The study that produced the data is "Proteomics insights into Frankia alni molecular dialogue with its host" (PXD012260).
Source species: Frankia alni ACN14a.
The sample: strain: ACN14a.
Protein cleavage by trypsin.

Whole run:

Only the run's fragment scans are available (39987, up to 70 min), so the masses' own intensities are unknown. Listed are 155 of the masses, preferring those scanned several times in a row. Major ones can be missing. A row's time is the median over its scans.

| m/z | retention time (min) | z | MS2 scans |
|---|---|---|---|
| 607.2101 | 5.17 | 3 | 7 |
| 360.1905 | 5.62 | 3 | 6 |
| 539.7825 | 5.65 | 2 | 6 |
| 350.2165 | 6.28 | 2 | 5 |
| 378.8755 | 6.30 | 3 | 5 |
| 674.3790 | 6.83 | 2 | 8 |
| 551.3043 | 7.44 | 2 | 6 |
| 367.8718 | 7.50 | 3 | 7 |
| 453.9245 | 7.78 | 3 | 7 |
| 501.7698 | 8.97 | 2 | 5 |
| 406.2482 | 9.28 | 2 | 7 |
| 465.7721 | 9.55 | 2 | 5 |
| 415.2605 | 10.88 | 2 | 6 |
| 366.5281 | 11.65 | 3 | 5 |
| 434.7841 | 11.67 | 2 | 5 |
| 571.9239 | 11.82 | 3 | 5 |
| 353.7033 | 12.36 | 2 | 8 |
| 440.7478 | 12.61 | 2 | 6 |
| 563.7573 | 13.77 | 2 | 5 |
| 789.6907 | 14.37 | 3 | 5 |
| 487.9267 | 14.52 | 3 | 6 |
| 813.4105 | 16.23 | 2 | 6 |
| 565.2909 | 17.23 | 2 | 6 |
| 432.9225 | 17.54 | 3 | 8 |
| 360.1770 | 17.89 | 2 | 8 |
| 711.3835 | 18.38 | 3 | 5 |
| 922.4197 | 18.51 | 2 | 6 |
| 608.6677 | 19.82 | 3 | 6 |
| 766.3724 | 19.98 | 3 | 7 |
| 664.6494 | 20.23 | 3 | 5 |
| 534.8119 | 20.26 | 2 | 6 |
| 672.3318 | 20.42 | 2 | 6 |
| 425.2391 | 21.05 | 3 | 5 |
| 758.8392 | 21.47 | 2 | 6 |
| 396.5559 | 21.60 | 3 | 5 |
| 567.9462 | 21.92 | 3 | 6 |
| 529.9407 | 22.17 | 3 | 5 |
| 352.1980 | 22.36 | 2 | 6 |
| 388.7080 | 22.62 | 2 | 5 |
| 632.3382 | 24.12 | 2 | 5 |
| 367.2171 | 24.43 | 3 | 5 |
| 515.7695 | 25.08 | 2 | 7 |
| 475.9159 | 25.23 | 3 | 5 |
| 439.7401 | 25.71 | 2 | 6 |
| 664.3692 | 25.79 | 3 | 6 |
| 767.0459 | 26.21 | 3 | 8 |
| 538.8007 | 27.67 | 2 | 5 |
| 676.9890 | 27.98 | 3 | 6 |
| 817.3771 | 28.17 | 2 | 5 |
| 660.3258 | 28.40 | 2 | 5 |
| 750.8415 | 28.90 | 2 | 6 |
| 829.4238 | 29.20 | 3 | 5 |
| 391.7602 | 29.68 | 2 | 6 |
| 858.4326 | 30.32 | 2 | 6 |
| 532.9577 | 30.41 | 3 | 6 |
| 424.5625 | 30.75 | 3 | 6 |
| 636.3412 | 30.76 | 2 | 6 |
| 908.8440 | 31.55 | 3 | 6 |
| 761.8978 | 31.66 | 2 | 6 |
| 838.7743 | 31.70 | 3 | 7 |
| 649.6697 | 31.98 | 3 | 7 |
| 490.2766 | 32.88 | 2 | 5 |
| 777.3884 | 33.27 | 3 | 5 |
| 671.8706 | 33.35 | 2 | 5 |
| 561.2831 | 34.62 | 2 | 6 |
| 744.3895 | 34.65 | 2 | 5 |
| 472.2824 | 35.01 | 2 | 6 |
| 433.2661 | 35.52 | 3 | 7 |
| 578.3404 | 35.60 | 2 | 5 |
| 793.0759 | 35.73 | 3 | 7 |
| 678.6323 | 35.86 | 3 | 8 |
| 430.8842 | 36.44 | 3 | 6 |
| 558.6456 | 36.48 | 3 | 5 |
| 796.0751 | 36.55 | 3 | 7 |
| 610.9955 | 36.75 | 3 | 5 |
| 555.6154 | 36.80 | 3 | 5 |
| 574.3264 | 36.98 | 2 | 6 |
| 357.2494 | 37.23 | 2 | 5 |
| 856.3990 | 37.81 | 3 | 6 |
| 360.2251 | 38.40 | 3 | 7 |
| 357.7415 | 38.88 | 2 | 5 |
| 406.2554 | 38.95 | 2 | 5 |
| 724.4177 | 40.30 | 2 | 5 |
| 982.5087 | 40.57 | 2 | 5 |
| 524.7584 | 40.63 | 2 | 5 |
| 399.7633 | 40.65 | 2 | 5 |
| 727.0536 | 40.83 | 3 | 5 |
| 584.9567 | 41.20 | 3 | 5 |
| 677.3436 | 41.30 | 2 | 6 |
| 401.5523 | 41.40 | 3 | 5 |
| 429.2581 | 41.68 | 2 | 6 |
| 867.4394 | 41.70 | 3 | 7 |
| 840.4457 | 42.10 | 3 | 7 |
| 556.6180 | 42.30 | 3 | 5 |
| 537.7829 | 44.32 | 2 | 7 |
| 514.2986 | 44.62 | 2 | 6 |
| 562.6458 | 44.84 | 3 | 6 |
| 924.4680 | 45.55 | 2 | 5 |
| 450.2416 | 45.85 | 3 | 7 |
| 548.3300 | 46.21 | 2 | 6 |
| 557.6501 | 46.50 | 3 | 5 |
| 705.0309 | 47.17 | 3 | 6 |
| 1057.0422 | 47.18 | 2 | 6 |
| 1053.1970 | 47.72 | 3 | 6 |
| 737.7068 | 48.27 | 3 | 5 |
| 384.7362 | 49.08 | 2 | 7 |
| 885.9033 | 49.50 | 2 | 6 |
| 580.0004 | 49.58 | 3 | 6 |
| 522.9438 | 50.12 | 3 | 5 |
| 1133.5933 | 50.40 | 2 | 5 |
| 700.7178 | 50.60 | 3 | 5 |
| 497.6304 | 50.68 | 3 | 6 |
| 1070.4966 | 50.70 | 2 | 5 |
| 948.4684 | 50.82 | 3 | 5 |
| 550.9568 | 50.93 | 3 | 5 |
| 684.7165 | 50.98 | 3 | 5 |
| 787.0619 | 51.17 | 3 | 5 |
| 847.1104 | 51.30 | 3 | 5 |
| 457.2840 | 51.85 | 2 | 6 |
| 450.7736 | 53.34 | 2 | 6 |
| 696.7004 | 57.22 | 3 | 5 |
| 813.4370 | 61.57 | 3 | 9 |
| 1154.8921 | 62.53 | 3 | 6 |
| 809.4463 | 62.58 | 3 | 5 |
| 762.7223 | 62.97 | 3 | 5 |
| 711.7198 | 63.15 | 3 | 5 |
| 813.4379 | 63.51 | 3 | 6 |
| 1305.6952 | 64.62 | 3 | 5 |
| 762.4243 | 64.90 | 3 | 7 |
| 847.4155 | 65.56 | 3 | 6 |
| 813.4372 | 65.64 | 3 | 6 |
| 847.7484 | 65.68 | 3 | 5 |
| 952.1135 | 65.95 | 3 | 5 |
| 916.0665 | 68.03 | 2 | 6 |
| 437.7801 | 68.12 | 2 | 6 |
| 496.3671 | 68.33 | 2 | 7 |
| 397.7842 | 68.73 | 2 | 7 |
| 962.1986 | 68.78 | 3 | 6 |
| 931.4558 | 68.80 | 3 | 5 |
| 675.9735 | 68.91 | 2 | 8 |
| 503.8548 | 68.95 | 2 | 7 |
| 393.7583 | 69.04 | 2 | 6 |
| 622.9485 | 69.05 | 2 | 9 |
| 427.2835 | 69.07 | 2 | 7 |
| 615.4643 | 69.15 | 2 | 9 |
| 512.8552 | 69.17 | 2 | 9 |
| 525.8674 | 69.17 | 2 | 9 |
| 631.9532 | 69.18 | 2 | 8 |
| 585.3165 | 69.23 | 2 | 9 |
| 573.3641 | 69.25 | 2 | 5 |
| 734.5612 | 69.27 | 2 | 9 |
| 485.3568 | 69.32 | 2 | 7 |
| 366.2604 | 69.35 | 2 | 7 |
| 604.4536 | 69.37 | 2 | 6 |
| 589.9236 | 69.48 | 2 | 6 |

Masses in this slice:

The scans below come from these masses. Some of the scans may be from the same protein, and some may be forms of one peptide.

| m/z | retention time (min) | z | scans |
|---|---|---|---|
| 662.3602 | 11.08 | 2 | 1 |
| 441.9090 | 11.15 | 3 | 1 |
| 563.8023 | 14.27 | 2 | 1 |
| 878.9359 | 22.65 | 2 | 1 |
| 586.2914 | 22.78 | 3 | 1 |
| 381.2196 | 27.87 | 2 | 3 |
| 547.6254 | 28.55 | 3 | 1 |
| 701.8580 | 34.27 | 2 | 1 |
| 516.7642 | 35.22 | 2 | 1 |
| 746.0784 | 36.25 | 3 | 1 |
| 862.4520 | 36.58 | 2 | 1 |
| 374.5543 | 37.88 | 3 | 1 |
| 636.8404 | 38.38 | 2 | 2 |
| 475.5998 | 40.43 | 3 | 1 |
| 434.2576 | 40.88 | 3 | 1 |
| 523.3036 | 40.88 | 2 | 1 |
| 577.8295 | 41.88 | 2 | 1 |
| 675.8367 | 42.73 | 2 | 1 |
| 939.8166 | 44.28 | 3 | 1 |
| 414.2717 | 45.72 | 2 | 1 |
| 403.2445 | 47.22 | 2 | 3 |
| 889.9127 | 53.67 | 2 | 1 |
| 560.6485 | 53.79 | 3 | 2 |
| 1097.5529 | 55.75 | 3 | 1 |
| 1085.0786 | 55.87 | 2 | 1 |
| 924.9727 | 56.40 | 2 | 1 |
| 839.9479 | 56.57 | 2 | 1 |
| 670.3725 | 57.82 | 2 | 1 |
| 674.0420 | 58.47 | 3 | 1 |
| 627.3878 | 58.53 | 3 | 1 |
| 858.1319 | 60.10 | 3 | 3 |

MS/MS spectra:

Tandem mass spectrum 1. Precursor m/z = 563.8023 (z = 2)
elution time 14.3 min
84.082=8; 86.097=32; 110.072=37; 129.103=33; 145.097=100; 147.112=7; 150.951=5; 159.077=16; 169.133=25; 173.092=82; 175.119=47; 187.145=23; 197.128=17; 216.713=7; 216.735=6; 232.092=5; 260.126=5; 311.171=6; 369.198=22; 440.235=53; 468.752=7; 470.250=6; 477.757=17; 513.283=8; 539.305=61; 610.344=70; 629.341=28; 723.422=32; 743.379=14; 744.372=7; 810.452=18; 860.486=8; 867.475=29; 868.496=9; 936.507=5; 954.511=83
Best hit: TASGSLAVAGHR
Match probability: 99%
Other contenders: -
Source protein: DUF3097 domain-containing protein (FRAAL2124, Q0RNW3)
Identified fragments: Imm-L/I = 86.10 | Imm-H = 110.07 | a2 = 145.10 | internal AS = 159.08 | b2 = 173.09 | y1 = 175.12 | internal SGS = 232.09 | b3 = 260.13 | y3 = 369.20 | y4 = 440.24 | y10-H2O(2+) = 468.75 | y10(2+) = 477.76 | y11(2+) = 513.28 | y5 = 539.31 | y6 = 610.34 | y7 = 723.42 | y8 = 810.45 | y9 = 867.48 | y10-H2O = 936.51 | y10 = 954.51

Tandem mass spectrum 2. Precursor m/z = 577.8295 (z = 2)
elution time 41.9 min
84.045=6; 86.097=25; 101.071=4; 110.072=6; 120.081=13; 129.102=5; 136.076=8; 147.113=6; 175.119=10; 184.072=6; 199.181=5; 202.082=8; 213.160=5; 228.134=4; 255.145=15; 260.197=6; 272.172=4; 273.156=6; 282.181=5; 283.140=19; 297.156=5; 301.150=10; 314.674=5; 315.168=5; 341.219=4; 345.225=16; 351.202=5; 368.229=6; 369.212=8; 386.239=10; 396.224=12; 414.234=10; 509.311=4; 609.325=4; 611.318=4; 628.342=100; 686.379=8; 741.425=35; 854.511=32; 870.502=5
Best hit: GGSVLLPADVAR
Match probability: 99%
Other contenders: -
Source protein: Short chain dehydrogenase (FRAAL3052, Q0RLA9)
Identified fragments: Imm-L/I = 86.10 | y1 = 175.12 | b3-H2O = 184.07 | b3 = 202.08 | internal VL = 213.16 | a4 = 273.16 | internal LPA = 282.18 | b4-H2O = 283.14 | b4 = 301.15 | y6(2+) = 314.67 | y3 = 345.23 | a5 = 386.24 | b5-H2O = 396.22 | b5 = 414.23 | b6-H2O = 509.31 | y6-NH3 = 611.32 | y6 = 628.34 | y7 = 741.43 | y8 = 854.51

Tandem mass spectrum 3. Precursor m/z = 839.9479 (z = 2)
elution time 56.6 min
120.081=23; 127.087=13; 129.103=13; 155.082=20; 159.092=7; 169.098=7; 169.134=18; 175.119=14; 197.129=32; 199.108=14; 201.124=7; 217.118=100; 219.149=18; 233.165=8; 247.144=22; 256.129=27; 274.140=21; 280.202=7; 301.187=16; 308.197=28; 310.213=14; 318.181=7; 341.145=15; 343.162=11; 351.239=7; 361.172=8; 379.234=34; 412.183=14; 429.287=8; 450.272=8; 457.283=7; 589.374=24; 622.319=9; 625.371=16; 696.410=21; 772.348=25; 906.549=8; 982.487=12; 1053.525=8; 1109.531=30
Best hit: FLPVLPMTTNEAAFK
Match probability: 60%
Other contenders: -
Source protein: Suppressor of fused-like domain-containing protein (FRAAL6075, Q0RCX5), if the peptide is right
Identified fragments: Imm-F = 120.08 | y1-H2O = 129.10 | a2 = 233.17 | a4 = 429.29 | b4 = 457.28 | y10 = 1109.53

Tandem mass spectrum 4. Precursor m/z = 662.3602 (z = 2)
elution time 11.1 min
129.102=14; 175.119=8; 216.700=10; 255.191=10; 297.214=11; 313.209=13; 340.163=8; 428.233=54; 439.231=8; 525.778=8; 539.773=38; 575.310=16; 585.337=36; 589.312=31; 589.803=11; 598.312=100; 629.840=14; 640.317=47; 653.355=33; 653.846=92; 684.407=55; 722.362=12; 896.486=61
Best hit: RRDPDVPNQVK
Match probability: 99%
Other contenders: -
Source protein: Ribose-phosphate pyrophosphokinase (prs, Q0RCC1)
Identified fragments: y1-H2O = 129.10 | b2 = 313.21 | internal PNQ = 340.16 | b3 = 428.23 | internal VPNQ = 439.23 | b9(2+) = 539.77 | y10-H2O(2+) = 575.31 | y5 = 585.34 | b10(2+) = 589.31 | b5 = 640.32 | prec-H2O(2+) = 653.36 | prec-NH3(2+) = 653.85 | y6 = 684.41 | b6-NH3 = 722.36 | y8 = 896.49

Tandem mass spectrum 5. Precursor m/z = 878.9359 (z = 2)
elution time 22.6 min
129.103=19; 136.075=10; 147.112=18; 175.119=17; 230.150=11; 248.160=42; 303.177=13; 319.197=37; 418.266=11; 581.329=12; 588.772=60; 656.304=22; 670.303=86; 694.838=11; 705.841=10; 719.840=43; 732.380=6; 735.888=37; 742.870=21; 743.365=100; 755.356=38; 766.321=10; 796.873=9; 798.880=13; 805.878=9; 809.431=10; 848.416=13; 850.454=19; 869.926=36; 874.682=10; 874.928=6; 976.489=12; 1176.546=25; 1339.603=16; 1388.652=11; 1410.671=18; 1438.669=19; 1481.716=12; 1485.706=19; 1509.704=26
Best hit: GGGDGHERPIAEYVATK
Match probability: 90%
Other contenders: -
Source protein: Peptidase (FRAAL2825, Q0RLY4)
Identified fragments: y1-H2O = 129.10 | Imm-Y = 136.08 | y1 = 147.11 | y2-H2O = 230.15 | y2 = 248.16 | y3 = 319.20 | y4 = 418.27 | y5 = 581.33 | b12(2+) = 588.77 | b13(2+) = 670.30 | b14(2+) = 719.84 | y13(2+) = 735.89 | b15(2+) = 755.36 | b8 = 766.32 | b16-H2O(2+) = 796.87 | b16(2+) = 805.88 | prec-H2O(2+) = 869.93 | b12 = 1176.55 | b13 = 1339.60 | a14 = 1410.67 | b14 = 1438.67 | a15 = 1481.72 | b15 = 1509.70

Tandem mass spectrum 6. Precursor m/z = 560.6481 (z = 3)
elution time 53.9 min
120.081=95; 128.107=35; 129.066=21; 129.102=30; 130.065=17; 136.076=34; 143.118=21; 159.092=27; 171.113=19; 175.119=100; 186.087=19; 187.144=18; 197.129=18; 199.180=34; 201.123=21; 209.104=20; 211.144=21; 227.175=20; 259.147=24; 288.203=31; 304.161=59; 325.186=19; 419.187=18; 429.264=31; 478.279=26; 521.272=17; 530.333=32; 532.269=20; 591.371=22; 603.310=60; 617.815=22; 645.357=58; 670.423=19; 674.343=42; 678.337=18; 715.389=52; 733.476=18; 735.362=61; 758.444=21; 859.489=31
Best hit: HAVIGLTETLDLELR
Match probability: 99%
Other contenders: -
Source protein: Short chain dehydrogenase (FRAAL3052, Q0RLA9)
Identified fragments: y1 = 175.12 | b2 = 209.10 | y2 = 288.20 | b5 = 478.28 | y4 = 530.33 | b6 = 591.37 | y5 = 645.36 | y6 = 758.44 | y7 = 859.49

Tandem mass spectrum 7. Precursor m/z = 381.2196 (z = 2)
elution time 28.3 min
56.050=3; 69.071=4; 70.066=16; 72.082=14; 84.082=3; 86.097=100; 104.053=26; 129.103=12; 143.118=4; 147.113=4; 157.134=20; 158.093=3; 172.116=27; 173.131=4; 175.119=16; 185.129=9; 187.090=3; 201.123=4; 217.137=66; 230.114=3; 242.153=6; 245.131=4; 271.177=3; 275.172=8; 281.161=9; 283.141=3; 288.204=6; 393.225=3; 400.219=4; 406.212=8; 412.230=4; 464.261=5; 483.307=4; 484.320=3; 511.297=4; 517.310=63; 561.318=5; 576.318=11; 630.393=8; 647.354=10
Best hit: MIGATLR
Match probability: 99%
Other contenders: -
Source protein: Peptidase (FRAAL2825, Q0RLY4)
Identified fragments: Imm-L/I = 86.10 | Imm-M = 104.05 | y1-NH3 = 158.09 | y1 = 175.12 | a2 = 217.14 | internal GAT = 230.11 | b2 = 245.13 | y2-NH3 = 271.18 | y2 = 288.20 | y5 = 517.31 | y6 = 630.39
Probably co-isolated: IAGIMGAK, 2+, precursor 380.72. Ions: y1 = 147.11 | b2 = 185.13 | y3 = 275.17 | y4 = 406.21 | y6 = 576.32 | y7 = 647.35

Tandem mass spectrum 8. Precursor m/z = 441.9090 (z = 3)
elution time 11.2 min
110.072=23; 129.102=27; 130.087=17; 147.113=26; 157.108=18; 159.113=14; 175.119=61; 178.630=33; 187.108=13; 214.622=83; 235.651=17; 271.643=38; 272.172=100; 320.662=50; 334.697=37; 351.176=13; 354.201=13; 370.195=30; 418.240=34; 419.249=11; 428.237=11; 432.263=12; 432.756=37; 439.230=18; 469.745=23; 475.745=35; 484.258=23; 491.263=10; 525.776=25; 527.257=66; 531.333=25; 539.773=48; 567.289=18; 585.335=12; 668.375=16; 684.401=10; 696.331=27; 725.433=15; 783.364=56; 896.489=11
Same neutral mass as scan 4, in a different charge state and at about the same time. The peaks in common include that scan's b3, b9(2+), y5, y6 and y8.
Best hit: RRDPDVPNQVK
Match probability: 99%
Other contenders: -
Source protein: Ribose-phosphate pyrophosphokinase (prs, Q0RCC1)
Identified fragments: y1-H2O = 129.10 | y1-NH3 = 130.09 | y1 = 147.11 | b2(2+) = 157.11 | b3(2+) = 214.62 | b5(2+) = 320.66 | b6(2+) = 370.20 | b3 = 428.24 | internal VPNQ = 439.23 | b8(2+) = 475.75 | b9(2+) = 539.77 | y5 = 585.34 | y6 = 684.40 | y8 = 896.49

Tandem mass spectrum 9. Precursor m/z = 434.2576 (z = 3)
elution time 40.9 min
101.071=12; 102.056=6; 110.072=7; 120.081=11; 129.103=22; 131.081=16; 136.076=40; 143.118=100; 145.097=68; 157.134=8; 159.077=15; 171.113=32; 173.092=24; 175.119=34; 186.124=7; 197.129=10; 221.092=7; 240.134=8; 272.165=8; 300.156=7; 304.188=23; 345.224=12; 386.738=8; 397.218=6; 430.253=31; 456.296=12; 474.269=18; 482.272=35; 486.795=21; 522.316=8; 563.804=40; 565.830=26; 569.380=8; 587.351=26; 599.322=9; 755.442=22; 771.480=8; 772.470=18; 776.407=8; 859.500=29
Best hit: GLSALSGKLEGLR
Match probability: 99%
Other contenders: -
Source protein: RNA polymerase ECF-subfamily sigma factor (FRAAL5912, Q0RDD2)
Identified fragments: Imm-E = 102.06 | internal SA-CO = 131.08 | a2 = 143.12 | internal SA = 159.08 | b2 = 171.11 | y1 = 175.12 | internal GK = 186.12 | b3-H2O = 240.13 | internal LEG = 300.16 | y3 = 345.22 | y7(2+) = 386.74 | y8(2+) = 430.25 | y4 = 474.27 | y9(2+) = 486.80 | y10(2+) = 522.32 | y11(2+) = 565.83 | y5 = 587.35 | y7-NH3 = 755.44 | y7 = 772.47 | y8 = 859.50

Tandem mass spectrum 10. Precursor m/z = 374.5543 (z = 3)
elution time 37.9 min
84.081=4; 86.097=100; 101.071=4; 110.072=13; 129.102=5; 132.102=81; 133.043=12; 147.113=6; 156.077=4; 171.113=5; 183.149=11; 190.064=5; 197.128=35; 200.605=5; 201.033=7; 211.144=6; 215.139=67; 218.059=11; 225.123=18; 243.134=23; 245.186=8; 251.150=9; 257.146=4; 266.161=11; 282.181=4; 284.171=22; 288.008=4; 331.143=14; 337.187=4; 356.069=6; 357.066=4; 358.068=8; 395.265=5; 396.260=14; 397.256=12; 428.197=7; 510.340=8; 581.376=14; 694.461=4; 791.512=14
Best hit: LGC(+57.02)PLAIIHK
Match probability: 99%
Other contenders: -
Source protein: Ribose-phosphate pyrophosphokinase (prs, Q0RCC1)
Identified fragments: Imm-K-NH3 = 84.08 | Imm-L/I = 86.10 | Imm-H = 110.07 | y1-H2O = 129.10 | Imm-C(cam) = 133.04 | y1 = 147.11 | b2 = 171.11 | y2-H2O = 266.16 | internal PLA = 282.18 | y2 = 284.17 | b3 = 331.14 | internal PLAI = 395.27 | y7(2+) = 396.26 | y3 = 397.26 | b4 = 428.20 | y4 = 510.34 | y5 = 581.38 | y6 = 694.46 | y7 = 791.51

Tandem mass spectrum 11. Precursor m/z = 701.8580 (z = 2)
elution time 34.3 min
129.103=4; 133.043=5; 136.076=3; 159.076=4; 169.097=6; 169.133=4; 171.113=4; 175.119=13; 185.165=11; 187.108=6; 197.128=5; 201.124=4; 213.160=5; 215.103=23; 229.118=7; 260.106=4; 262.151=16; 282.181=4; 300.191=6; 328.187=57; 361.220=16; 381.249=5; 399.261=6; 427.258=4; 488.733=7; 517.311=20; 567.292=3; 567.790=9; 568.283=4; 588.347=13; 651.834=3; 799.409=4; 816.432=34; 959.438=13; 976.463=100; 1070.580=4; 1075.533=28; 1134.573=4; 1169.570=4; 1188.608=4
Best hit: VDLVC(+57.02)NNAGVVSR
Match probability: 99%
Other contenders: -
Source protein: Short chain dehydrogenase (FRAAL3052, Q0RLA9)
Identified fragments: Imm-C(cam) = 133.04 | y1 = 175.12 | internal LV-CO = 185.17 | a2 = 187.11 | internal DL-CO = 201.12 | internal LV = 213.16 | b2 = 215.10 | internal DL = 229.12 | internal VC(+57.02) = 260.11 | y2 = 262.15 | a3 = 300.19 | b3 = 328.19 | y3 = 361.22 | a4 = 399.26 | b4 = 427.26 | y9(2+) = 488.73 | y5 = 517.31 | y6 = 588.35 | y8-NH3 = 799.41 | y8 = 816.43 | y9-NH3 = 959.44 | y9 = 976.46 | y10 = 1075.53 | y11 = 1188.61

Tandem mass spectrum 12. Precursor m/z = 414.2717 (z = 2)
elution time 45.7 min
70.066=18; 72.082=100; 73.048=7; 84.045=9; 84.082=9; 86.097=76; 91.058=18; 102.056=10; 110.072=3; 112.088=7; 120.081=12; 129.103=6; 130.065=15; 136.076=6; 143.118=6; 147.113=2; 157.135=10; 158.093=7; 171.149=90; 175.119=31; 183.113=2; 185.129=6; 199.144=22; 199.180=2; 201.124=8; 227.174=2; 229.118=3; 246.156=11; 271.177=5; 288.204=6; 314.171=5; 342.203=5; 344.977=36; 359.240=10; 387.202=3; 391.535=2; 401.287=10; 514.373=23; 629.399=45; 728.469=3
Best hit: VVDLLIR
Match probability: 99%
Other contenders: -
Source protein: Putative glutamate--cysteine ligase 2-2 (FRAAL3294, Q0RKL9)
Identified fragments: Imm-V = 72.08 | Imm-L/I = 86.10 | Imm-R-NH3 = 112.09 | y1-NH3 = 158.09 | a2 = 171.15 | y1 = 175.12 | b2 = 199.14 | internal LL-CO = 199.18 | internal DL-CO = 201.12 | internal LL = 227.17 | internal DL = 229.12 | y2-NH3 = 271.18 | y2 = 288.20 | b3 = 314.17 | internal DLL = 342.20 | y3 = 401.29 | y4 = 514.37 | y5 = 629.40 | y6 = 728.47

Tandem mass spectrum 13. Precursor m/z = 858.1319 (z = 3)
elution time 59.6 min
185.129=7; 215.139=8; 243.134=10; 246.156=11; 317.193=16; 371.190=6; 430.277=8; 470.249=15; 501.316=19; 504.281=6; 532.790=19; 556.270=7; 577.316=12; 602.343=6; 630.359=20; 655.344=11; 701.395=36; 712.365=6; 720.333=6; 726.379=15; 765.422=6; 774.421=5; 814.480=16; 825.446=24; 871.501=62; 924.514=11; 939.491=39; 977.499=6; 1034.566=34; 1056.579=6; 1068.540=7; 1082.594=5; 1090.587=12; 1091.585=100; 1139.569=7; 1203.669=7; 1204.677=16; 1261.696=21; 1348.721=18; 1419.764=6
Best hit: IEQGQVAVVTGAASGIGYGLAEALAAR
Match probability: 99%
Other contenders: -
Source protein: Short chain dehydrogenase (FRAAL3052, Q0RLA9)
Identified fragments: internal LA = 185.13 | a2 = 215.14 | b2 = 243.13 | y2 = 246.16 | y3 = 317.19 | b3 = 371.19 | y4 = 430.28 | y5 = 501.32 | b5 = 556.27 | y6 = 630.36 | b6 = 655.34 | y7 = 701.40 | b7 = 726.38 | y17(2+) = 774.42 | y8 = 814.48 | b8 = 825.45 | y9 = 871.50 | b9 = 924.51 | y10 = 1034.57 | b11 = 1082.59 | y11 = 1091.59 | y12 = 1204.68 | y13 = 1261.70 | y14 = 1348.72 | y15 = 1419.76

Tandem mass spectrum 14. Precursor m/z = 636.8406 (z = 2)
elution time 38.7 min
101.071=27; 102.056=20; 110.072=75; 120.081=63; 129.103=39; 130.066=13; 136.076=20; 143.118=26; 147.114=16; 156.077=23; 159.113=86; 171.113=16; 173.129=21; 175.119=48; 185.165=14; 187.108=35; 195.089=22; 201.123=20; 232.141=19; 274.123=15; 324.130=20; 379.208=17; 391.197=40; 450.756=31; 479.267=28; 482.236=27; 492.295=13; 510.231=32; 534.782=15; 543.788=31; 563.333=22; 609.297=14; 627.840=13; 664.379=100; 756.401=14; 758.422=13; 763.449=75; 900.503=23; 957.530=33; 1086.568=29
Best hit: SVEGHVTALFGR
Match probability: 99%
Other contenders: -
Source protein: Suppressor of fused-like domain-containing protein (FRAAL6075, Q0RCX5)
Identified fragments: Imm-E = 102.06 | Imm-H = 110.07 | Imm-F = 120.08 | a2 = 159.11 | internal VT-CO = 173.13 | y1 = 175.12 | b2 = 187.11 | internal GH = 195.09 | internal VT = 201.12 | y2 = 232.14 | internal EGH = 324.13 | y3 = 379.21 | b8(2+) = 391.20 | y8(2+) = 450.76 | y9(2+) = 479.27 | a5 = 482.24 | y4 = 492.30 | b5 = 510.23 | y10-H2O(2+) = 534.78 | y10(2+) = 543.79 | y5 = 563.33 | b6 = 609.30 | prec-H2O(2+) = 627.84 | y6 = 664.38 | y7 = 763.45 | y8 = 900.50 | y9 = 957.53 | y10 = 1086.57

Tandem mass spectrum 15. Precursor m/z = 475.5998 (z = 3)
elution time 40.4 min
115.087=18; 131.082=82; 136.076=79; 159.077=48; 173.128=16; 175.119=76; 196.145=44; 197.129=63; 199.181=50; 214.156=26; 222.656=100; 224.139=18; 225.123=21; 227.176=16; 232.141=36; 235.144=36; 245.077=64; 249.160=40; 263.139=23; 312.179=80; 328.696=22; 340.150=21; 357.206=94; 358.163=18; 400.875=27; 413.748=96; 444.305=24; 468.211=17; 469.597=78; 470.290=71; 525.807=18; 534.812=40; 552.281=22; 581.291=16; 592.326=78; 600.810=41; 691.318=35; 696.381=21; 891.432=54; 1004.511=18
Best hit: QLDEILGPDIRR
Match probability: 99%
Other contenders: -
Source protein: Peptidase (FRAAL2825, Q0RLY4)
Identified fragments: y1 = 175.12 | internal IL-CO = 199.18 | a2 = 214.16 | y3(2+) = 222.66 | b2-H2O = 224.14 | b2-NH3 = 225.12 | internal IL = 227.18 | internal DE = 245.08 | y5(2+) = 328.70 | b3-NH3 = 340.15 | y6(2+) = 357.21 | internal LDE = 358.16 | y7(2+) = 413.75 | y3 = 444.31 | b4-H2O = 468.21 | prec-H2O(3+) = 469.60 | y8(2+) = 470.29 | y9-H2O(2+) = 525.81 | y9(2+) = 534.81 | b5-H2O = 581.29 | y10(2+) = 592.33 | y6-NH3 = 696.38

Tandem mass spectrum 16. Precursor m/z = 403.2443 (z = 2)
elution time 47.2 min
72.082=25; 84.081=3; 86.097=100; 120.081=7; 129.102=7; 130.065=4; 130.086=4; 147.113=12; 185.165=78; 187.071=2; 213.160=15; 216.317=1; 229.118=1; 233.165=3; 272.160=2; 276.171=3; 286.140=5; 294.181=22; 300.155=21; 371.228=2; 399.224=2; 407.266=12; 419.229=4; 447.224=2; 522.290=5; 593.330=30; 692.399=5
Best hit: LVADLFK
Match probability: 99%
Other contenders: -
Source protein: Ribose-phosphate pyrophosphokinase (prs, Q0RCC1)
Identified fragments: Imm-V = 72.08 | Imm-K-NH3 = 84.08 | Imm-L/I = 86.10 | Imm-F = 120.08 | y1-H2O = 129.10 | y1-NH3 = 130.09 | y1 = 147.11 | a2 = 185.17 | internal AD = 187.07 | b2 = 213.16 | internal DL = 229.12 | y2-H2O = 276.17 | internal VAD = 286.14 | y2 = 294.18 | internal ADL = 300.16 | a4 = 371.23 | b4 = 399.22 | y3 = 407.27 | internal ADLF = 447.22 | y4 = 522.29 | y5 = 593.33 | y6 = 692.40

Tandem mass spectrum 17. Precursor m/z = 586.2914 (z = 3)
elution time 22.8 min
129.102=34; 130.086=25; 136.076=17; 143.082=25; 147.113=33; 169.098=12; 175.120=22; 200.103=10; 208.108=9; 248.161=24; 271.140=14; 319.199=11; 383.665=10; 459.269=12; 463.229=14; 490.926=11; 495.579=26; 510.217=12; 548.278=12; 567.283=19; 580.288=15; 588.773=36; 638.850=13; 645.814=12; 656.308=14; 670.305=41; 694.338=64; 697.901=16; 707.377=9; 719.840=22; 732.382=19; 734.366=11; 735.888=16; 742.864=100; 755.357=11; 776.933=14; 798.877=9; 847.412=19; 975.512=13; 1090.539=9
The same neutral mass as scan 5, in a different charge state and at about the same time. The peaks in common include that scan's b12(2+), b13(2+), b14(2+), b15(2+), y1, y2, y3 and y13(2+).
Best hit: GGGDGHERPIAEYVATK
Match probability: 99%
Other contenders: -
Source protein: Peptidase (FRAAL2825, Q0RLY4)
Identified fragments: y1-H2O = 129.10 | y1-NH3 = 130.09 | Imm-Y = 136.08 | y1 = 147.11 | y2 = 248.16 | y3 = 319.20 | b8(2+) = 383.67 | y15(3+) = 548.28 | y16(3+) = 567.28 | prec-H2O(3+) = 580.29 | b12(2+) = 588.77 | y11(2+) = 638.85 | b13(2+) = 670.31 | y12(2+) = 707.38 | b14(2+) = 719.84 | y13(2+) = 735.89 | b15(2+) = 755.36

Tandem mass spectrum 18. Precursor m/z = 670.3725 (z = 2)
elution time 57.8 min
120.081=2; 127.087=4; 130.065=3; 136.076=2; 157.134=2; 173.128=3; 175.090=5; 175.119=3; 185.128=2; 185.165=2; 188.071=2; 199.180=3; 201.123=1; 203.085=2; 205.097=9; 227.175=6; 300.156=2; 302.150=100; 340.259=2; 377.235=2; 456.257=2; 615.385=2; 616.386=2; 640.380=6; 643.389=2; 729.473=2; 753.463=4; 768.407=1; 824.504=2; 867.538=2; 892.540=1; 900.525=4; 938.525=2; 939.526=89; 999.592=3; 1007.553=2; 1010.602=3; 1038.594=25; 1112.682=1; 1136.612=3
Best hit: ARVEALLADVPW
Match probability: 99%
Other contenders: -
Source protein: Short chain dehydrogenase (FRAAL3052, Q0RLA9)
Identified fragments: internal AL-CO = 157.13 | internal AL = 185.13 | internal LL-CO = 199.18 | y1 = 205.10 | internal LL = 227.18 | internal VEA = 300.16 | y2 = 302.15 | b7(2+) = 377.24 | b4 = 456.26 | b6 = 640.38 | b7 = 753.46 | b8 = 824.50 | b9 = 939.53 | a10 = 1010.60 | b10 = 1038.59

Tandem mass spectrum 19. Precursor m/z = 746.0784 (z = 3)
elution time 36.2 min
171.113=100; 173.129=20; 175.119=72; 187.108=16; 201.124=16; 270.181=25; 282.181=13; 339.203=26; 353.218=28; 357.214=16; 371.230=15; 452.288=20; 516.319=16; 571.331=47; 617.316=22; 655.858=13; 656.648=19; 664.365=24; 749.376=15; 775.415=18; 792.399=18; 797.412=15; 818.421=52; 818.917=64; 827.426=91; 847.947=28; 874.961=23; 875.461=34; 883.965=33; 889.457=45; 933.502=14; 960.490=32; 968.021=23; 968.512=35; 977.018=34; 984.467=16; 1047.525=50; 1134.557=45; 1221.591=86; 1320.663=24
Best hit: VAISVLPNDADGQREQLVRR
Match probability: 90%
Other contenders: -
Source protein: Sugar ABC transporter (Sugar-binding lipoprotein) (Maltodextrin-binding protein) (FRAAL3765, Q0RJA4)
Identified fragments: b2 = 171.11 | internal IS-CO = 173.13 | y1 = 175.12 | internal SV = 187.11 | internal IS = 201.12 | b4-H2O = 353.22 | b4 = 371.23 | b5-H2O = 452.29 | y9(2+) = 571.33 | y11(2+) = 664.37 | y14-H2O(2+) = 818.42 | y14-NH3(2+) = 818.92 | y14(2+) = 827.43 | y15-H2O(2+) = 874.96 | y15-NH3(2+) = 875.46 | y15(2+) = 883.97 | y16(2+) = 933.50 | y17-H2O(2+) = 968.02 | y17-NH3(2+) = 968.51 | y17(2+) = 977.02
Probably co-isolated: AVVSSSANC(+57.02)VEVLR, 2+, precursor 745.89. Ions: b3 = 270.18 | b4 = 357.21 | y4 = 516.32 | y6 = 775.42 | y7 = 889.46 | y8 = 960.49 | y9 = 1047.53 | y10 = 1134.56 | y11 = 1221.59 | y12 = 1320.66

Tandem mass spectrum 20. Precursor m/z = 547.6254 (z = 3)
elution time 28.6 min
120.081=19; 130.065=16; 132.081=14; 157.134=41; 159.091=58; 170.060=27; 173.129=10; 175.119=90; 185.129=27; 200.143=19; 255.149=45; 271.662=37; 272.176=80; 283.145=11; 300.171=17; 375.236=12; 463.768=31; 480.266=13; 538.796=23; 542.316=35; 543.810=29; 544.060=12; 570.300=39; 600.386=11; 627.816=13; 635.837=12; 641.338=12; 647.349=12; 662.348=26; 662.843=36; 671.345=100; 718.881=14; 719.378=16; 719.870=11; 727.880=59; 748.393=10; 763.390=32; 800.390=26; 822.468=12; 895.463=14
Best hit: WLAAGTDLRDPNRR
Match probability: 90%
Other contenders: -
Source protein: Suppressor of fused-like domain-containing protein (FRAAL6075, Q0RCX5)
Identified fragments: internal LA-CO = 157.13 | Imm-W = 159.09 | y1 = 175.12 | internal LA = 185.13 | y4(2+) = 271.66 | a2 = 272.18 | b2 = 300.17 | y7(2+) = 463.77 | y4 = 542.32 | y11(2+) = 635.84 | y12-H2O(2+) = 662.35 | y12-NH3(2+) = 662.84 | y13-NH3(2+) = 719.38

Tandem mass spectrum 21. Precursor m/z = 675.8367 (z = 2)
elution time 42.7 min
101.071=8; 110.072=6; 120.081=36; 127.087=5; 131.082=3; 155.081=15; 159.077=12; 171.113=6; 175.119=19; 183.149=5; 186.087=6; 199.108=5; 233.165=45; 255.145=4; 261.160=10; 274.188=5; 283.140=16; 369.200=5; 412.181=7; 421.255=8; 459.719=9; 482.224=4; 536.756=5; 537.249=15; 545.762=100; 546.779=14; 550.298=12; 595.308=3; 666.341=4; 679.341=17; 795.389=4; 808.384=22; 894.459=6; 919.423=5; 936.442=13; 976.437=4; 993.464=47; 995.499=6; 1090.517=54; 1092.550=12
Best hit: FLPGQEEEFVR
Match probability: 99%
Other contenders: -
Source protein: Peptidase (FRAAL2825, Q0RLY4)
Identified fragments: Imm-Q = 101.07 | Imm-F = 120.08 | internal PG-CO = 127.09 | internal PG = 155.08 | y1 = 175.12 | internal GQ = 186.09 | a2 = 233.17 | b2 = 261.16 | y2 = 274.19 | internal PGQ = 283.14 | internal PGQE = 412.18 | y3 = 421.26 | y7-H2O(2+) = 459.72 | y9-H2O(2+) = 536.76 | y9-NH3(2+) = 537.25 | y9(2+) = 545.76 | y4 = 550.30 | y5 = 679.34 | y6 = 808.38 | y7-NH3 = 919.42 | y7 = 936.44 | y8-NH3 = 976.44 | y8 = 993.46 | y9 = 1090.52

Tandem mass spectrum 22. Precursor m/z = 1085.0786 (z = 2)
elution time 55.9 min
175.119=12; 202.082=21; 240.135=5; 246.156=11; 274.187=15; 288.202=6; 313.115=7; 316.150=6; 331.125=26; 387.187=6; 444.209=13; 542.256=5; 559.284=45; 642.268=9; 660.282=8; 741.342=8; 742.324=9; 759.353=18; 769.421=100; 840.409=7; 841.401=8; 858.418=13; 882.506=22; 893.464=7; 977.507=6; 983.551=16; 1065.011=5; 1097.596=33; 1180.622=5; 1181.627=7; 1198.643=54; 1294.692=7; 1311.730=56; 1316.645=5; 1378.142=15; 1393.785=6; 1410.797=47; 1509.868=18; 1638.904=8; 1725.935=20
Best hit: NSEISEVVLTNTLPLPSEAR
Match probability: 99%
Other contenders: -
Source protein: Ribose-phosphate pyrophosphokinase (prs, Q0RCC1)
Identified fragments: y1 = 175.12 | b2 = 202.08 | y2 = 246.16 | b3-H2O = 313.12 | internal SEV = 316.15 | b3 = 331.13 | b4 = 444.21 | y5-NH3 = 542.26 | y5 = 559.28 | b6-H2O = 642.27 | b6 = 660.28 | b7-H2O = 741.34 | b7-NH3 = 742.32 | b7 = 759.35 | y7 = 769.42 | b8-H2O = 840.41 | b8-NH3 = 841.40 | b8 = 858.42 | y8 = 882.51 | y9 = 983.55 | y10 = 1097.60 | y11-H2O = 1180.62 | y11-NH3 = 1181.63 | y11 = 1198.64 | y12-NH3 = 1294.69 | y12 = 1311.73 | y13 = 1410.80 | y14 = 1509.87 | y15 = 1638.90 | y16 = 1725.94

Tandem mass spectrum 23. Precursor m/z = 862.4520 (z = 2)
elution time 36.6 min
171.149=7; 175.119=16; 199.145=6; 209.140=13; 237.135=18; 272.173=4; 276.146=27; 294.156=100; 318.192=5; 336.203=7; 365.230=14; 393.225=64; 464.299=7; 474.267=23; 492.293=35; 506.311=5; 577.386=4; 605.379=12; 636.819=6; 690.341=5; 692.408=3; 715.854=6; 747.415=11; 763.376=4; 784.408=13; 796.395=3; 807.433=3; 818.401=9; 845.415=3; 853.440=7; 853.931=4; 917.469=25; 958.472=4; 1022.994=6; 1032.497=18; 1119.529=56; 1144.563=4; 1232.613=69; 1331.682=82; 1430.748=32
Best hit: GVHVVLSDVQTDAVER
Match probability: 99%
Other contenders: -
Source protein: Short chain dehydrogenase (FRAAL3052, Q0RLA9)
Identified fragments: internal VV-CO = 171.15 | y1 = 175.12 | internal VV = 199.15 | internal VH-CO = 209.14 | internal VH = 237.14 | b3-H2O = 276.15 | b3 = 294.16 | internal VHV = 336.20 | a4 = 365.23 | b4 = 393.23 | a5 = 464.30 | y4 = 474.27 | b5 = 492.29 | a6 = 577.39 | b6 = 605.38 | y6 = 690.34 | b7 = 692.41 | y14(2+) = 784.41 | b8 = 807.43 | y7 = 818.40 | prec-H2O(2+) = 853.44 | y8 = 917.47 | y9 = 1032.50 | y10 = 1119.53 | y11 = 1232.61 | y12 = 1331.68 | y13 = 1430.75

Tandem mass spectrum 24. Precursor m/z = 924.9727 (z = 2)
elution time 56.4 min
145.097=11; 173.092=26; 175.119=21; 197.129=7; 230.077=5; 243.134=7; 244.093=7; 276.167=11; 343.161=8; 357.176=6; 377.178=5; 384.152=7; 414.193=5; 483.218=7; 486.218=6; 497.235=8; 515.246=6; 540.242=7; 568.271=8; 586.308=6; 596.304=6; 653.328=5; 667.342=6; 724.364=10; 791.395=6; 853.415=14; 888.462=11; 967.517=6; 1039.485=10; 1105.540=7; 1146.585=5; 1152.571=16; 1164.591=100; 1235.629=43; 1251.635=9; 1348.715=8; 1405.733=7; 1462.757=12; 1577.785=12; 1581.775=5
Best hit: TAVDGGLAPTLEALYSDR
Match probability: 99%
Other contenders: -
Source protein: Sugar ABC transporter (Sugar-binding lipoprotein) (Maltodextrin-binding protein) (FRAAL3765, Q0RJA4)
Identified fragments: a2 = 145.10 | b2 = 173.09 | y1 = 175.12 | internal DGG = 230.08 | internal LE = 243.13 | internal AVDG = 343.16 | y3 = 377.18 | b6-H2O = 483.22 | y4 = 540.24 | b7-H2O = 596.30 | y5 = 653.33 | b8-H2O = 667.34 | y6 = 724.36 | y7 = 853.42 | y10-H2O = 1146.59 | y10 = 1164.59 | y11 = 1235.63 | y12 = 1348.72 | y13 = 1405.73 | y14 = 1462.76 | y15 = 1577.79

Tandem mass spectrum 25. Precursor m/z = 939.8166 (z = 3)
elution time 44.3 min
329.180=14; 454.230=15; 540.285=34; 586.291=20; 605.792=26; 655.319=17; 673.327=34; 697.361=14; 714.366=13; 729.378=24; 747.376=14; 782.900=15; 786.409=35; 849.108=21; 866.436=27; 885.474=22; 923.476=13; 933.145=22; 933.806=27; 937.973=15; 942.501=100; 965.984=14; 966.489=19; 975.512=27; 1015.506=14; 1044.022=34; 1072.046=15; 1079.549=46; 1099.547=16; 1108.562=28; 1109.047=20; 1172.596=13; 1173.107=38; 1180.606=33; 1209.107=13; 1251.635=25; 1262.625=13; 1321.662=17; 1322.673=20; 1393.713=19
Best hit: AAESLKEHGATDVIAAATHGVLSGPAADR picked at isotope +2
Match probability: 99%
Other contenders: -
Source protein: Ribose-phosphate pyrophosphokinase (prs, Q0RCC1)
Identified fragments: b5-H2O = 454.23 | y11(2+) = 540.29 | y6 = 586.29 | b12(2+) = 605.79 | b13(2+) = 655.32 | y7 = 673.33 | y15(2+) = 697.36 | b7 = 729.38 | b15(2+) = 747.38 | b16(2+) = 782.90 | y8 = 786.41 | b8 = 866.44 | y9 = 885.47 | b9 = 923.48 | prec-H2O(3+) = 933.15 | y20-H2O(2+) = 937.97 | y10 = 942.50 | b20(2+) = 965.98 | y21-H2O(2+) = 966.49 | y21(2+) = 975.51 | b21(2+) = 1015.51 | y22(2+) = 1044.02 | b22(2+) = 1072.05 | y11 = 1079.55 | y23-H2O(2+) = 1099.55 | y23(2+) = 1108.56 | y24(2+) = 1172.60 | y24(2+) 13C = 1173.11 | y12 = 1180.61 | y13 = 1251.64 | y14 = 1322.67 | y15 = 1393.71

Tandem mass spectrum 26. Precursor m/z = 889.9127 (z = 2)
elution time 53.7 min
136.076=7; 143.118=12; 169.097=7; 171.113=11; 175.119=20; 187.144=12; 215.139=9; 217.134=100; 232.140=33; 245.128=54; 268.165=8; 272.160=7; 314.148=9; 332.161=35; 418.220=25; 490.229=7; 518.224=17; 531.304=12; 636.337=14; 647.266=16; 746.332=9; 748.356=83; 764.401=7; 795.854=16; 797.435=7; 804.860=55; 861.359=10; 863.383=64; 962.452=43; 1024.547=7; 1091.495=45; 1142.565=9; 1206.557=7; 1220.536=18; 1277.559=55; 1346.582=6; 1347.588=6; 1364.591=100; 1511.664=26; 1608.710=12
Best hit: VAPFSGEEVDGC(+57.02)LWGR
Match probability: 99%
Other contenders: -
Source protein: Peptidase (FRAAL2825, Q0RLY4)
Identified fragments: a2 = 143.12 | internal AP = 169.10 | b2 = 171.11 | y1 = 175.12 | internal PF-CO = 217.13 | y2 = 232.14 | internal PF = 245.13 | b3 = 268.17 | internal PFS-H2O = 314.15 | internal PFS = 332.16 | y3 = 418.22 | internal PFSGE = 518.22 | y4 = 531.30 | internal PFSGEE = 647.27 | y6 = 748.36 | y14-H2O(2+) = 795.85 | y14(2+) = 804.86 | y7 = 863.38 | y8 = 962.45 | y9 = 1091.50 | y10 = 1220.54 | y11 = 1277.56 | y12-H2O = 1346.58 | y12-H2O 13C = 1347.59 | y12 = 1364.59 | y13 = 1511.66 | y14 = 1608.71

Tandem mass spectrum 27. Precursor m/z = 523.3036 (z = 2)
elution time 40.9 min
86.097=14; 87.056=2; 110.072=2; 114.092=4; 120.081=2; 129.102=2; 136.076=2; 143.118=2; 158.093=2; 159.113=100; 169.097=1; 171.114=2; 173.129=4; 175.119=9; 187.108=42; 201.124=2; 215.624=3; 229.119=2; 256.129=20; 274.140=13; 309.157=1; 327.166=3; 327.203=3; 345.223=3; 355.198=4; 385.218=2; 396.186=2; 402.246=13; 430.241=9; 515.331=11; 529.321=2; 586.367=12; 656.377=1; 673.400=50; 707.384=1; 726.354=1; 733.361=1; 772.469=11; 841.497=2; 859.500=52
Best hit: SVSVSALGGLR
Match probability: 99%
Other contenders: -
Source protein: Sugar ABC transporter (Sugar-binding lipoprotein) (Maltodextrin-binding protein) (FRAAL3765, Q0RJA4)
Identified fragments: Imm-L/I = 86.10 | internal LG-CO = 143.12 | y1-NH3 = 158.09 | a2 = 159.11 | b2-H2O = 169.10 | internal LG = 171.11 | y1 = 175.12 | b2 = 187.11 | b3-H2O = 256.13 | b3 = 274.14 | y3 = 345.22 | b4-H2O = 355.20 | y4-NH3 = 385.22 | y4 = 402.25 | y5 = 515.33 | y6 = 586.37 | y7-NH3 = 656.38 | y7 = 673.40 | y8 = 772.47 | y9-H2O = 841.50 | y9 = 859.50

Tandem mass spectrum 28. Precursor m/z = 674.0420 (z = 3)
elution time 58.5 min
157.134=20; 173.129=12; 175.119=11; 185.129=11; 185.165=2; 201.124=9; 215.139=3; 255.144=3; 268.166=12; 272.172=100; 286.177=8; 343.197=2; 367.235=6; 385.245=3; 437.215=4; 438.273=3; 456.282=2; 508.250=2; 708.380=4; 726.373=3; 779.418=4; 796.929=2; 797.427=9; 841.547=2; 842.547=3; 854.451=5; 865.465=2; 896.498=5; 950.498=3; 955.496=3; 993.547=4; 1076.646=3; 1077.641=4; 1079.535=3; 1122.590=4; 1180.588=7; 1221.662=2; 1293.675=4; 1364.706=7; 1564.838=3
Best hit: AITVALTEVETLAHLADPR
Match probability: 99%
Other contenders: -
Source protein: HTH tetR-type domain-containing protein (FRAAL3088, Q0RL73)
Identified fragments: a2 = 157.13 | internal TV-CO = 173.13 | y1 = 175.12 | b2 = 185.13 | internal TV = 201.12 | internal IT = 215.14 | y2-NH3 = 255.14 | b3-H2O = 268.17 | y2 = 272.17 | b3 = 286.18 | b4-H2O = 367.24 | b4 = 385.25 | internal HLAD = 437.22 | b5-H2O = 438.27 | b5 = 456.28 | y6 = 708.38 | y13(2+) = 726.37 | y7 = 779.42 | y9 = 993.55 | y10 = 1122.59 | y11 = 1221.66 | y14 = 1564.84

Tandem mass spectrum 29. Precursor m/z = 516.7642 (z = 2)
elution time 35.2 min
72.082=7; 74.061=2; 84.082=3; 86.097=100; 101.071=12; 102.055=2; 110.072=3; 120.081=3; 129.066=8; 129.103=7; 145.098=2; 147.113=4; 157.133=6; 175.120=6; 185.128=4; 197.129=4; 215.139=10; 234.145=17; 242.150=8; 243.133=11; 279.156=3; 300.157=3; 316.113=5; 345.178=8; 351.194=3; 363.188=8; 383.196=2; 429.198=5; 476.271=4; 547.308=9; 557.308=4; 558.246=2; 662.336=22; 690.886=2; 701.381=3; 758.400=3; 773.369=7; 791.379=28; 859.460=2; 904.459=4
Best hit: GAIEDALESK
Match probability: 99%
Other contenders: -
Source protein: Sugar ABC transporter (Sugar-binding lipoprotein) (Maltodextrin-binding protein) (FRAAL3765, Q0RJA4)
Identified fragments: Imm-K-NH3 = 84.08 | Imm-L/I = 86.10 | a2 = 101.07 | Imm-E = 102.06 | b2 = 129.07 | y1-H2O = 129.10 | y1 = 147.11 | internal AI-CO = 157.13 | internal AI = 185.13 | internal IE-CO = 215.14 | y2 = 234.15 | b3 = 242.15 | internal IE = 243.13 | internal DAL = 300.16 | internal EDA = 316.11 | y3-H2O = 345.18 | y3 = 363.19 | internal AIED = 429.20 | y4 = 476.27 | y5 = 547.31 | y6 = 662.34 | y7-H2O = 773.37 | y7 = 791.38 | y8 = 904.46

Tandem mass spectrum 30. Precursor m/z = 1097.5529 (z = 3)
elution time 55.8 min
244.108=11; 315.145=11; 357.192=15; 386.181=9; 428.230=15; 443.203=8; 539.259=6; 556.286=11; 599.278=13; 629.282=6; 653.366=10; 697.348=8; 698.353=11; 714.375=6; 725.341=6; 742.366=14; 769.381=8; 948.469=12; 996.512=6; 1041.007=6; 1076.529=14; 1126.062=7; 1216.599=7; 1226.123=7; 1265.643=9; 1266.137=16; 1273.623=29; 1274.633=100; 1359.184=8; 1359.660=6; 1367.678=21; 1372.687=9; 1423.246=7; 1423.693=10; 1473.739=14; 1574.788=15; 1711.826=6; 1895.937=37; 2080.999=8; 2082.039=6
Best hit: IGWAQWPSLVAGQPSHTTVGGYNLAVSSYSR picked at isotope +1
Match probability: 99%
Other contenders: -
Source protein: Sugar ABC transporter (Sugar-binding lipoprotein) (Maltodextrin-binding protein) (FRAAL3765, Q0RJA4)
Identified fragments: internal GW = 244.11 | internal QW = 315.15 | b3 = 357.19 | internal WAQ = 386.18 | b4 = 428.23 | internal GWAQ = 443.20 | b5-NH3 = 539.26 | b5 = 556.29 | y5 = 599.28 | y6 = 698.35 | a6 = 714.38 | b6-NH3 = 725.34 | b6 = 742.37 | y7 = 769.38 | y18(2+) = 948.47 | y9 = 996.51 | y20(2+) = 1041.01 | y21(2+) = 1076.53 | y22(2+) = 1126.06 | y11 = 1216.60 | y24(2+) = 1226.12 | y25-H2O(2+) = 1265.64 | y25-NH3(2+) = 1266.14 | y12 = 1273.62 | y25(2+) = 1274.63 | y26-NH3(2+) = 1359.18 | y26(2+) = 1367.68 | y13 = 1372.69 | y14 = 1473.74 | y15 = 1574.79 | y16 = 1711.83 | y18 = 1895.94 | y20 = 2081.00

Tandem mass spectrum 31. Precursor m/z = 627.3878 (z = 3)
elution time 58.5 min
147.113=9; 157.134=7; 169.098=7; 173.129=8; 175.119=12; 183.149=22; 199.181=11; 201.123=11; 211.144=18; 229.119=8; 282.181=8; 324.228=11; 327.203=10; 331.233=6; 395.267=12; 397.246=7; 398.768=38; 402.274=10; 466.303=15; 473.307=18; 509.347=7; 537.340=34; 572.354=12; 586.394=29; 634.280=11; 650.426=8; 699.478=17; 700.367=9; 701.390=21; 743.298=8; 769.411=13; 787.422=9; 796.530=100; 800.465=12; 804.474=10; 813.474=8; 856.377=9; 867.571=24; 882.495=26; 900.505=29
Best hit: IDKITELSIAPLLAAAIK
Match probability: 99%
Other contenders: -
Source protein: Ribose-phosphate pyrophosphokinase (prs, Q0RCC1)
Identified fragments: y1 = 147.11 | internal AP = 169.10 | internal PL-CO = 183.15 | a2 = 201.12 | internal PL = 211.14 | b2 = 229.12 | internal IAP = 282.18 | internal PLL = 324.23 | internal LAAA = 327.20 | y3 = 331.23 | internal IAPL = 395.27 | y8(2+) = 398.77 | y4 = 402.27 | internal PLLAA = 466.30 | y5 = 473.31 | internal PLLAAA = 537.34 | y6 = 586.39 | y7 = 699.48 | y8 = 796.53 | b7 = 813.47 | y9 = 867.57 | b8-H2O = 882.50 | b8 = 900.51

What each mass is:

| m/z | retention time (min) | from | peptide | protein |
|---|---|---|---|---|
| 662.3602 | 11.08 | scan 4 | RRDPDVPNQVK | prs |
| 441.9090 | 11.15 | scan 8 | RRDPDVPNQVK | prs |
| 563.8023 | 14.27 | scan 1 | TASGSLAVAGHR | DUF3097 domain-containing protein (Q0RNW3) |
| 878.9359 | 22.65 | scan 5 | GGGDGHERPIAEYVATK | Peptidase (Q0RLY4) |
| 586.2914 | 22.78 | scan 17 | GGGDGHERPIAEYVATK | Peptidase (Q0RLY4) |
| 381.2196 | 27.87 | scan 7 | MIGATLR | Peptidase (Q0RLY4) |
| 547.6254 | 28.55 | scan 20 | WLAAGTDLRDPNRR | Suppressor of fused-like domain-containing protein (Q0RCX5) |
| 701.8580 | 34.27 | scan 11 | VDLVC(+57.02)NNAGVVSR | Short chain dehydrogenase (Q0RLA9) |
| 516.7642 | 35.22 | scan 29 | GAIEDALESK | Sugar ABC transporter (Sugar-binding lipoprotein) (Maltodextrin-binding protein) (Q0RJA4) |
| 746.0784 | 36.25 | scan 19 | VAISVLPNDADGQREQLVRR | Sugar ABC transporter (Sugar-binding lipoprotein) (Maltodextrin-binding protein) (Q0RJA4) |
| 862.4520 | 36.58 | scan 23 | GVHVVLSDVQTDAVER | Short chain dehydrogenase (Q0RLA9) |
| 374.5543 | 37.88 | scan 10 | LGC(+57.02)PLAIIHK | prs |
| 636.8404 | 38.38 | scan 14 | SVEGHVTALFGR | Suppressor of fused-like domain-containing protein (Q0RCX5) |
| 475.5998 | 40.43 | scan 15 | QLDEILGPDIRR | Peptidase (Q0RLY4) |
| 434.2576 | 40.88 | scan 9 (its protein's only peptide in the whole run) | GLSALSGKLEGLR | RNA polymerase ECF-subfamily sigma factor (Q0RDD2) (rests on one peptide) |
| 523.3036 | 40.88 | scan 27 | SVSVSALGGLR | Sugar ABC transporter (Sugar-binding lipoprotein) (Maltodextrin-binding protein) (Q0RJA4) |
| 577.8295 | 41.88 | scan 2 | GGSVLLPADVAR | Short chain dehydrogenase (Q0RLA9) |
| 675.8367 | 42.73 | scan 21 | FLPGQEEEFVR | Peptidase (Q0RLY4) |
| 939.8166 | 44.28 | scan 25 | AAESLKEHGATDVIAAATHGVLSGPAADR picked at isotope +2 | prs |
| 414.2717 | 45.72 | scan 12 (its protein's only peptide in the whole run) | VVDLLIR | FRAAL3294 (rests on one peptide) |
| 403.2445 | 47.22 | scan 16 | LVADLFK | prs |
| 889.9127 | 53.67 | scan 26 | VAPFSGEEVDGC(+57.02)LWGR | Peptidase (Q0RLY4) |
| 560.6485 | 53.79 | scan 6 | HAVIGLTETLDLELR | Short chain dehydrogenase (Q0RLA9) |
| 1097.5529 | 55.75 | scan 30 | IGWAQWPSLVAGQPSHTTVGGYNLAVSSYSR picked at isotope +1 | Sugar ABC transporter (Sugar-binding lipoprotein) (Maltodextrin-binding protein) (Q0RJA4) |
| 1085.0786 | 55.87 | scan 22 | NSEISEVVLTNTLPLPSEAR | prs |
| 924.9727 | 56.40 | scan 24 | TAVDGGLAPTLEALYSDR | Sugar ABC transporter (Sugar-binding lipoprotein) (Maltodextrin-binding protein) (Q0RJA4) |
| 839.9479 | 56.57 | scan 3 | FLPVLPMTTNEAAFK (uncertain) | Suppressor of fused-like domain-containing protein (Q0RCX5), if the peptide is right |
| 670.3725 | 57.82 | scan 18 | ARVEALLADVPW | Short chain dehydrogenase (Q0RLA9) |
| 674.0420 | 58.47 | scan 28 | AITVALTEVETLAHLADPR | HTH tetR-type domain-containing protein (Q0RL73) |
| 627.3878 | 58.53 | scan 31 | IDKITELSIAPLLAAAIK | prs |
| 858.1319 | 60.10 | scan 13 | IEQGQVAVVTGAASGIGYGLAEALAAR | Short chain dehydrogenase (Q0RLA9) |

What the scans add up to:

- Scans 2, 6, 11, 13, 18 and 23: 6 peptides of Short chain dehydrogenase (FRAAL3052, Q0RLA9). These scans cover residues 3-45, 84-96, 161-175, 224-235 and 260-271 of its 271 residues.
- Scans 4, 8, 10, 16, 22, 25 and 31: 6 peptides of Ribose-phosphate pyrophosphokinase (prs, Q0RCC1). These scans cover residues 118-124, 191-211, 240-268 and 271-308 of its 324 residues.
- Scans 5, 7, 15, 17, 21 and 26: 5 peptides of Peptidase (FRAAL2825, Q0RLY4). These scans cover residues 26-42, 94-109, 278-284 and 313-335 of its 434 residues.
- Scans 14 and 20: 2 peptides of Suppressor of fused-like domain-containing protein (FRAAL6075, Q0RCX5). These scans cover residues 9-20 and 184-197 of its 202 residues. Scan 3 may belong here too.
- Scans 19, 24, 27, 29 and 30: 5 peptides of Sugar ABC transporter (Sugar-binding lipoprotein) (Maltodextrin-binding protein) (FRAAL3765, Q0RJA4). These scans cover residues 26-45, 246-276, 297-314 and 359-379 of its 383 residues.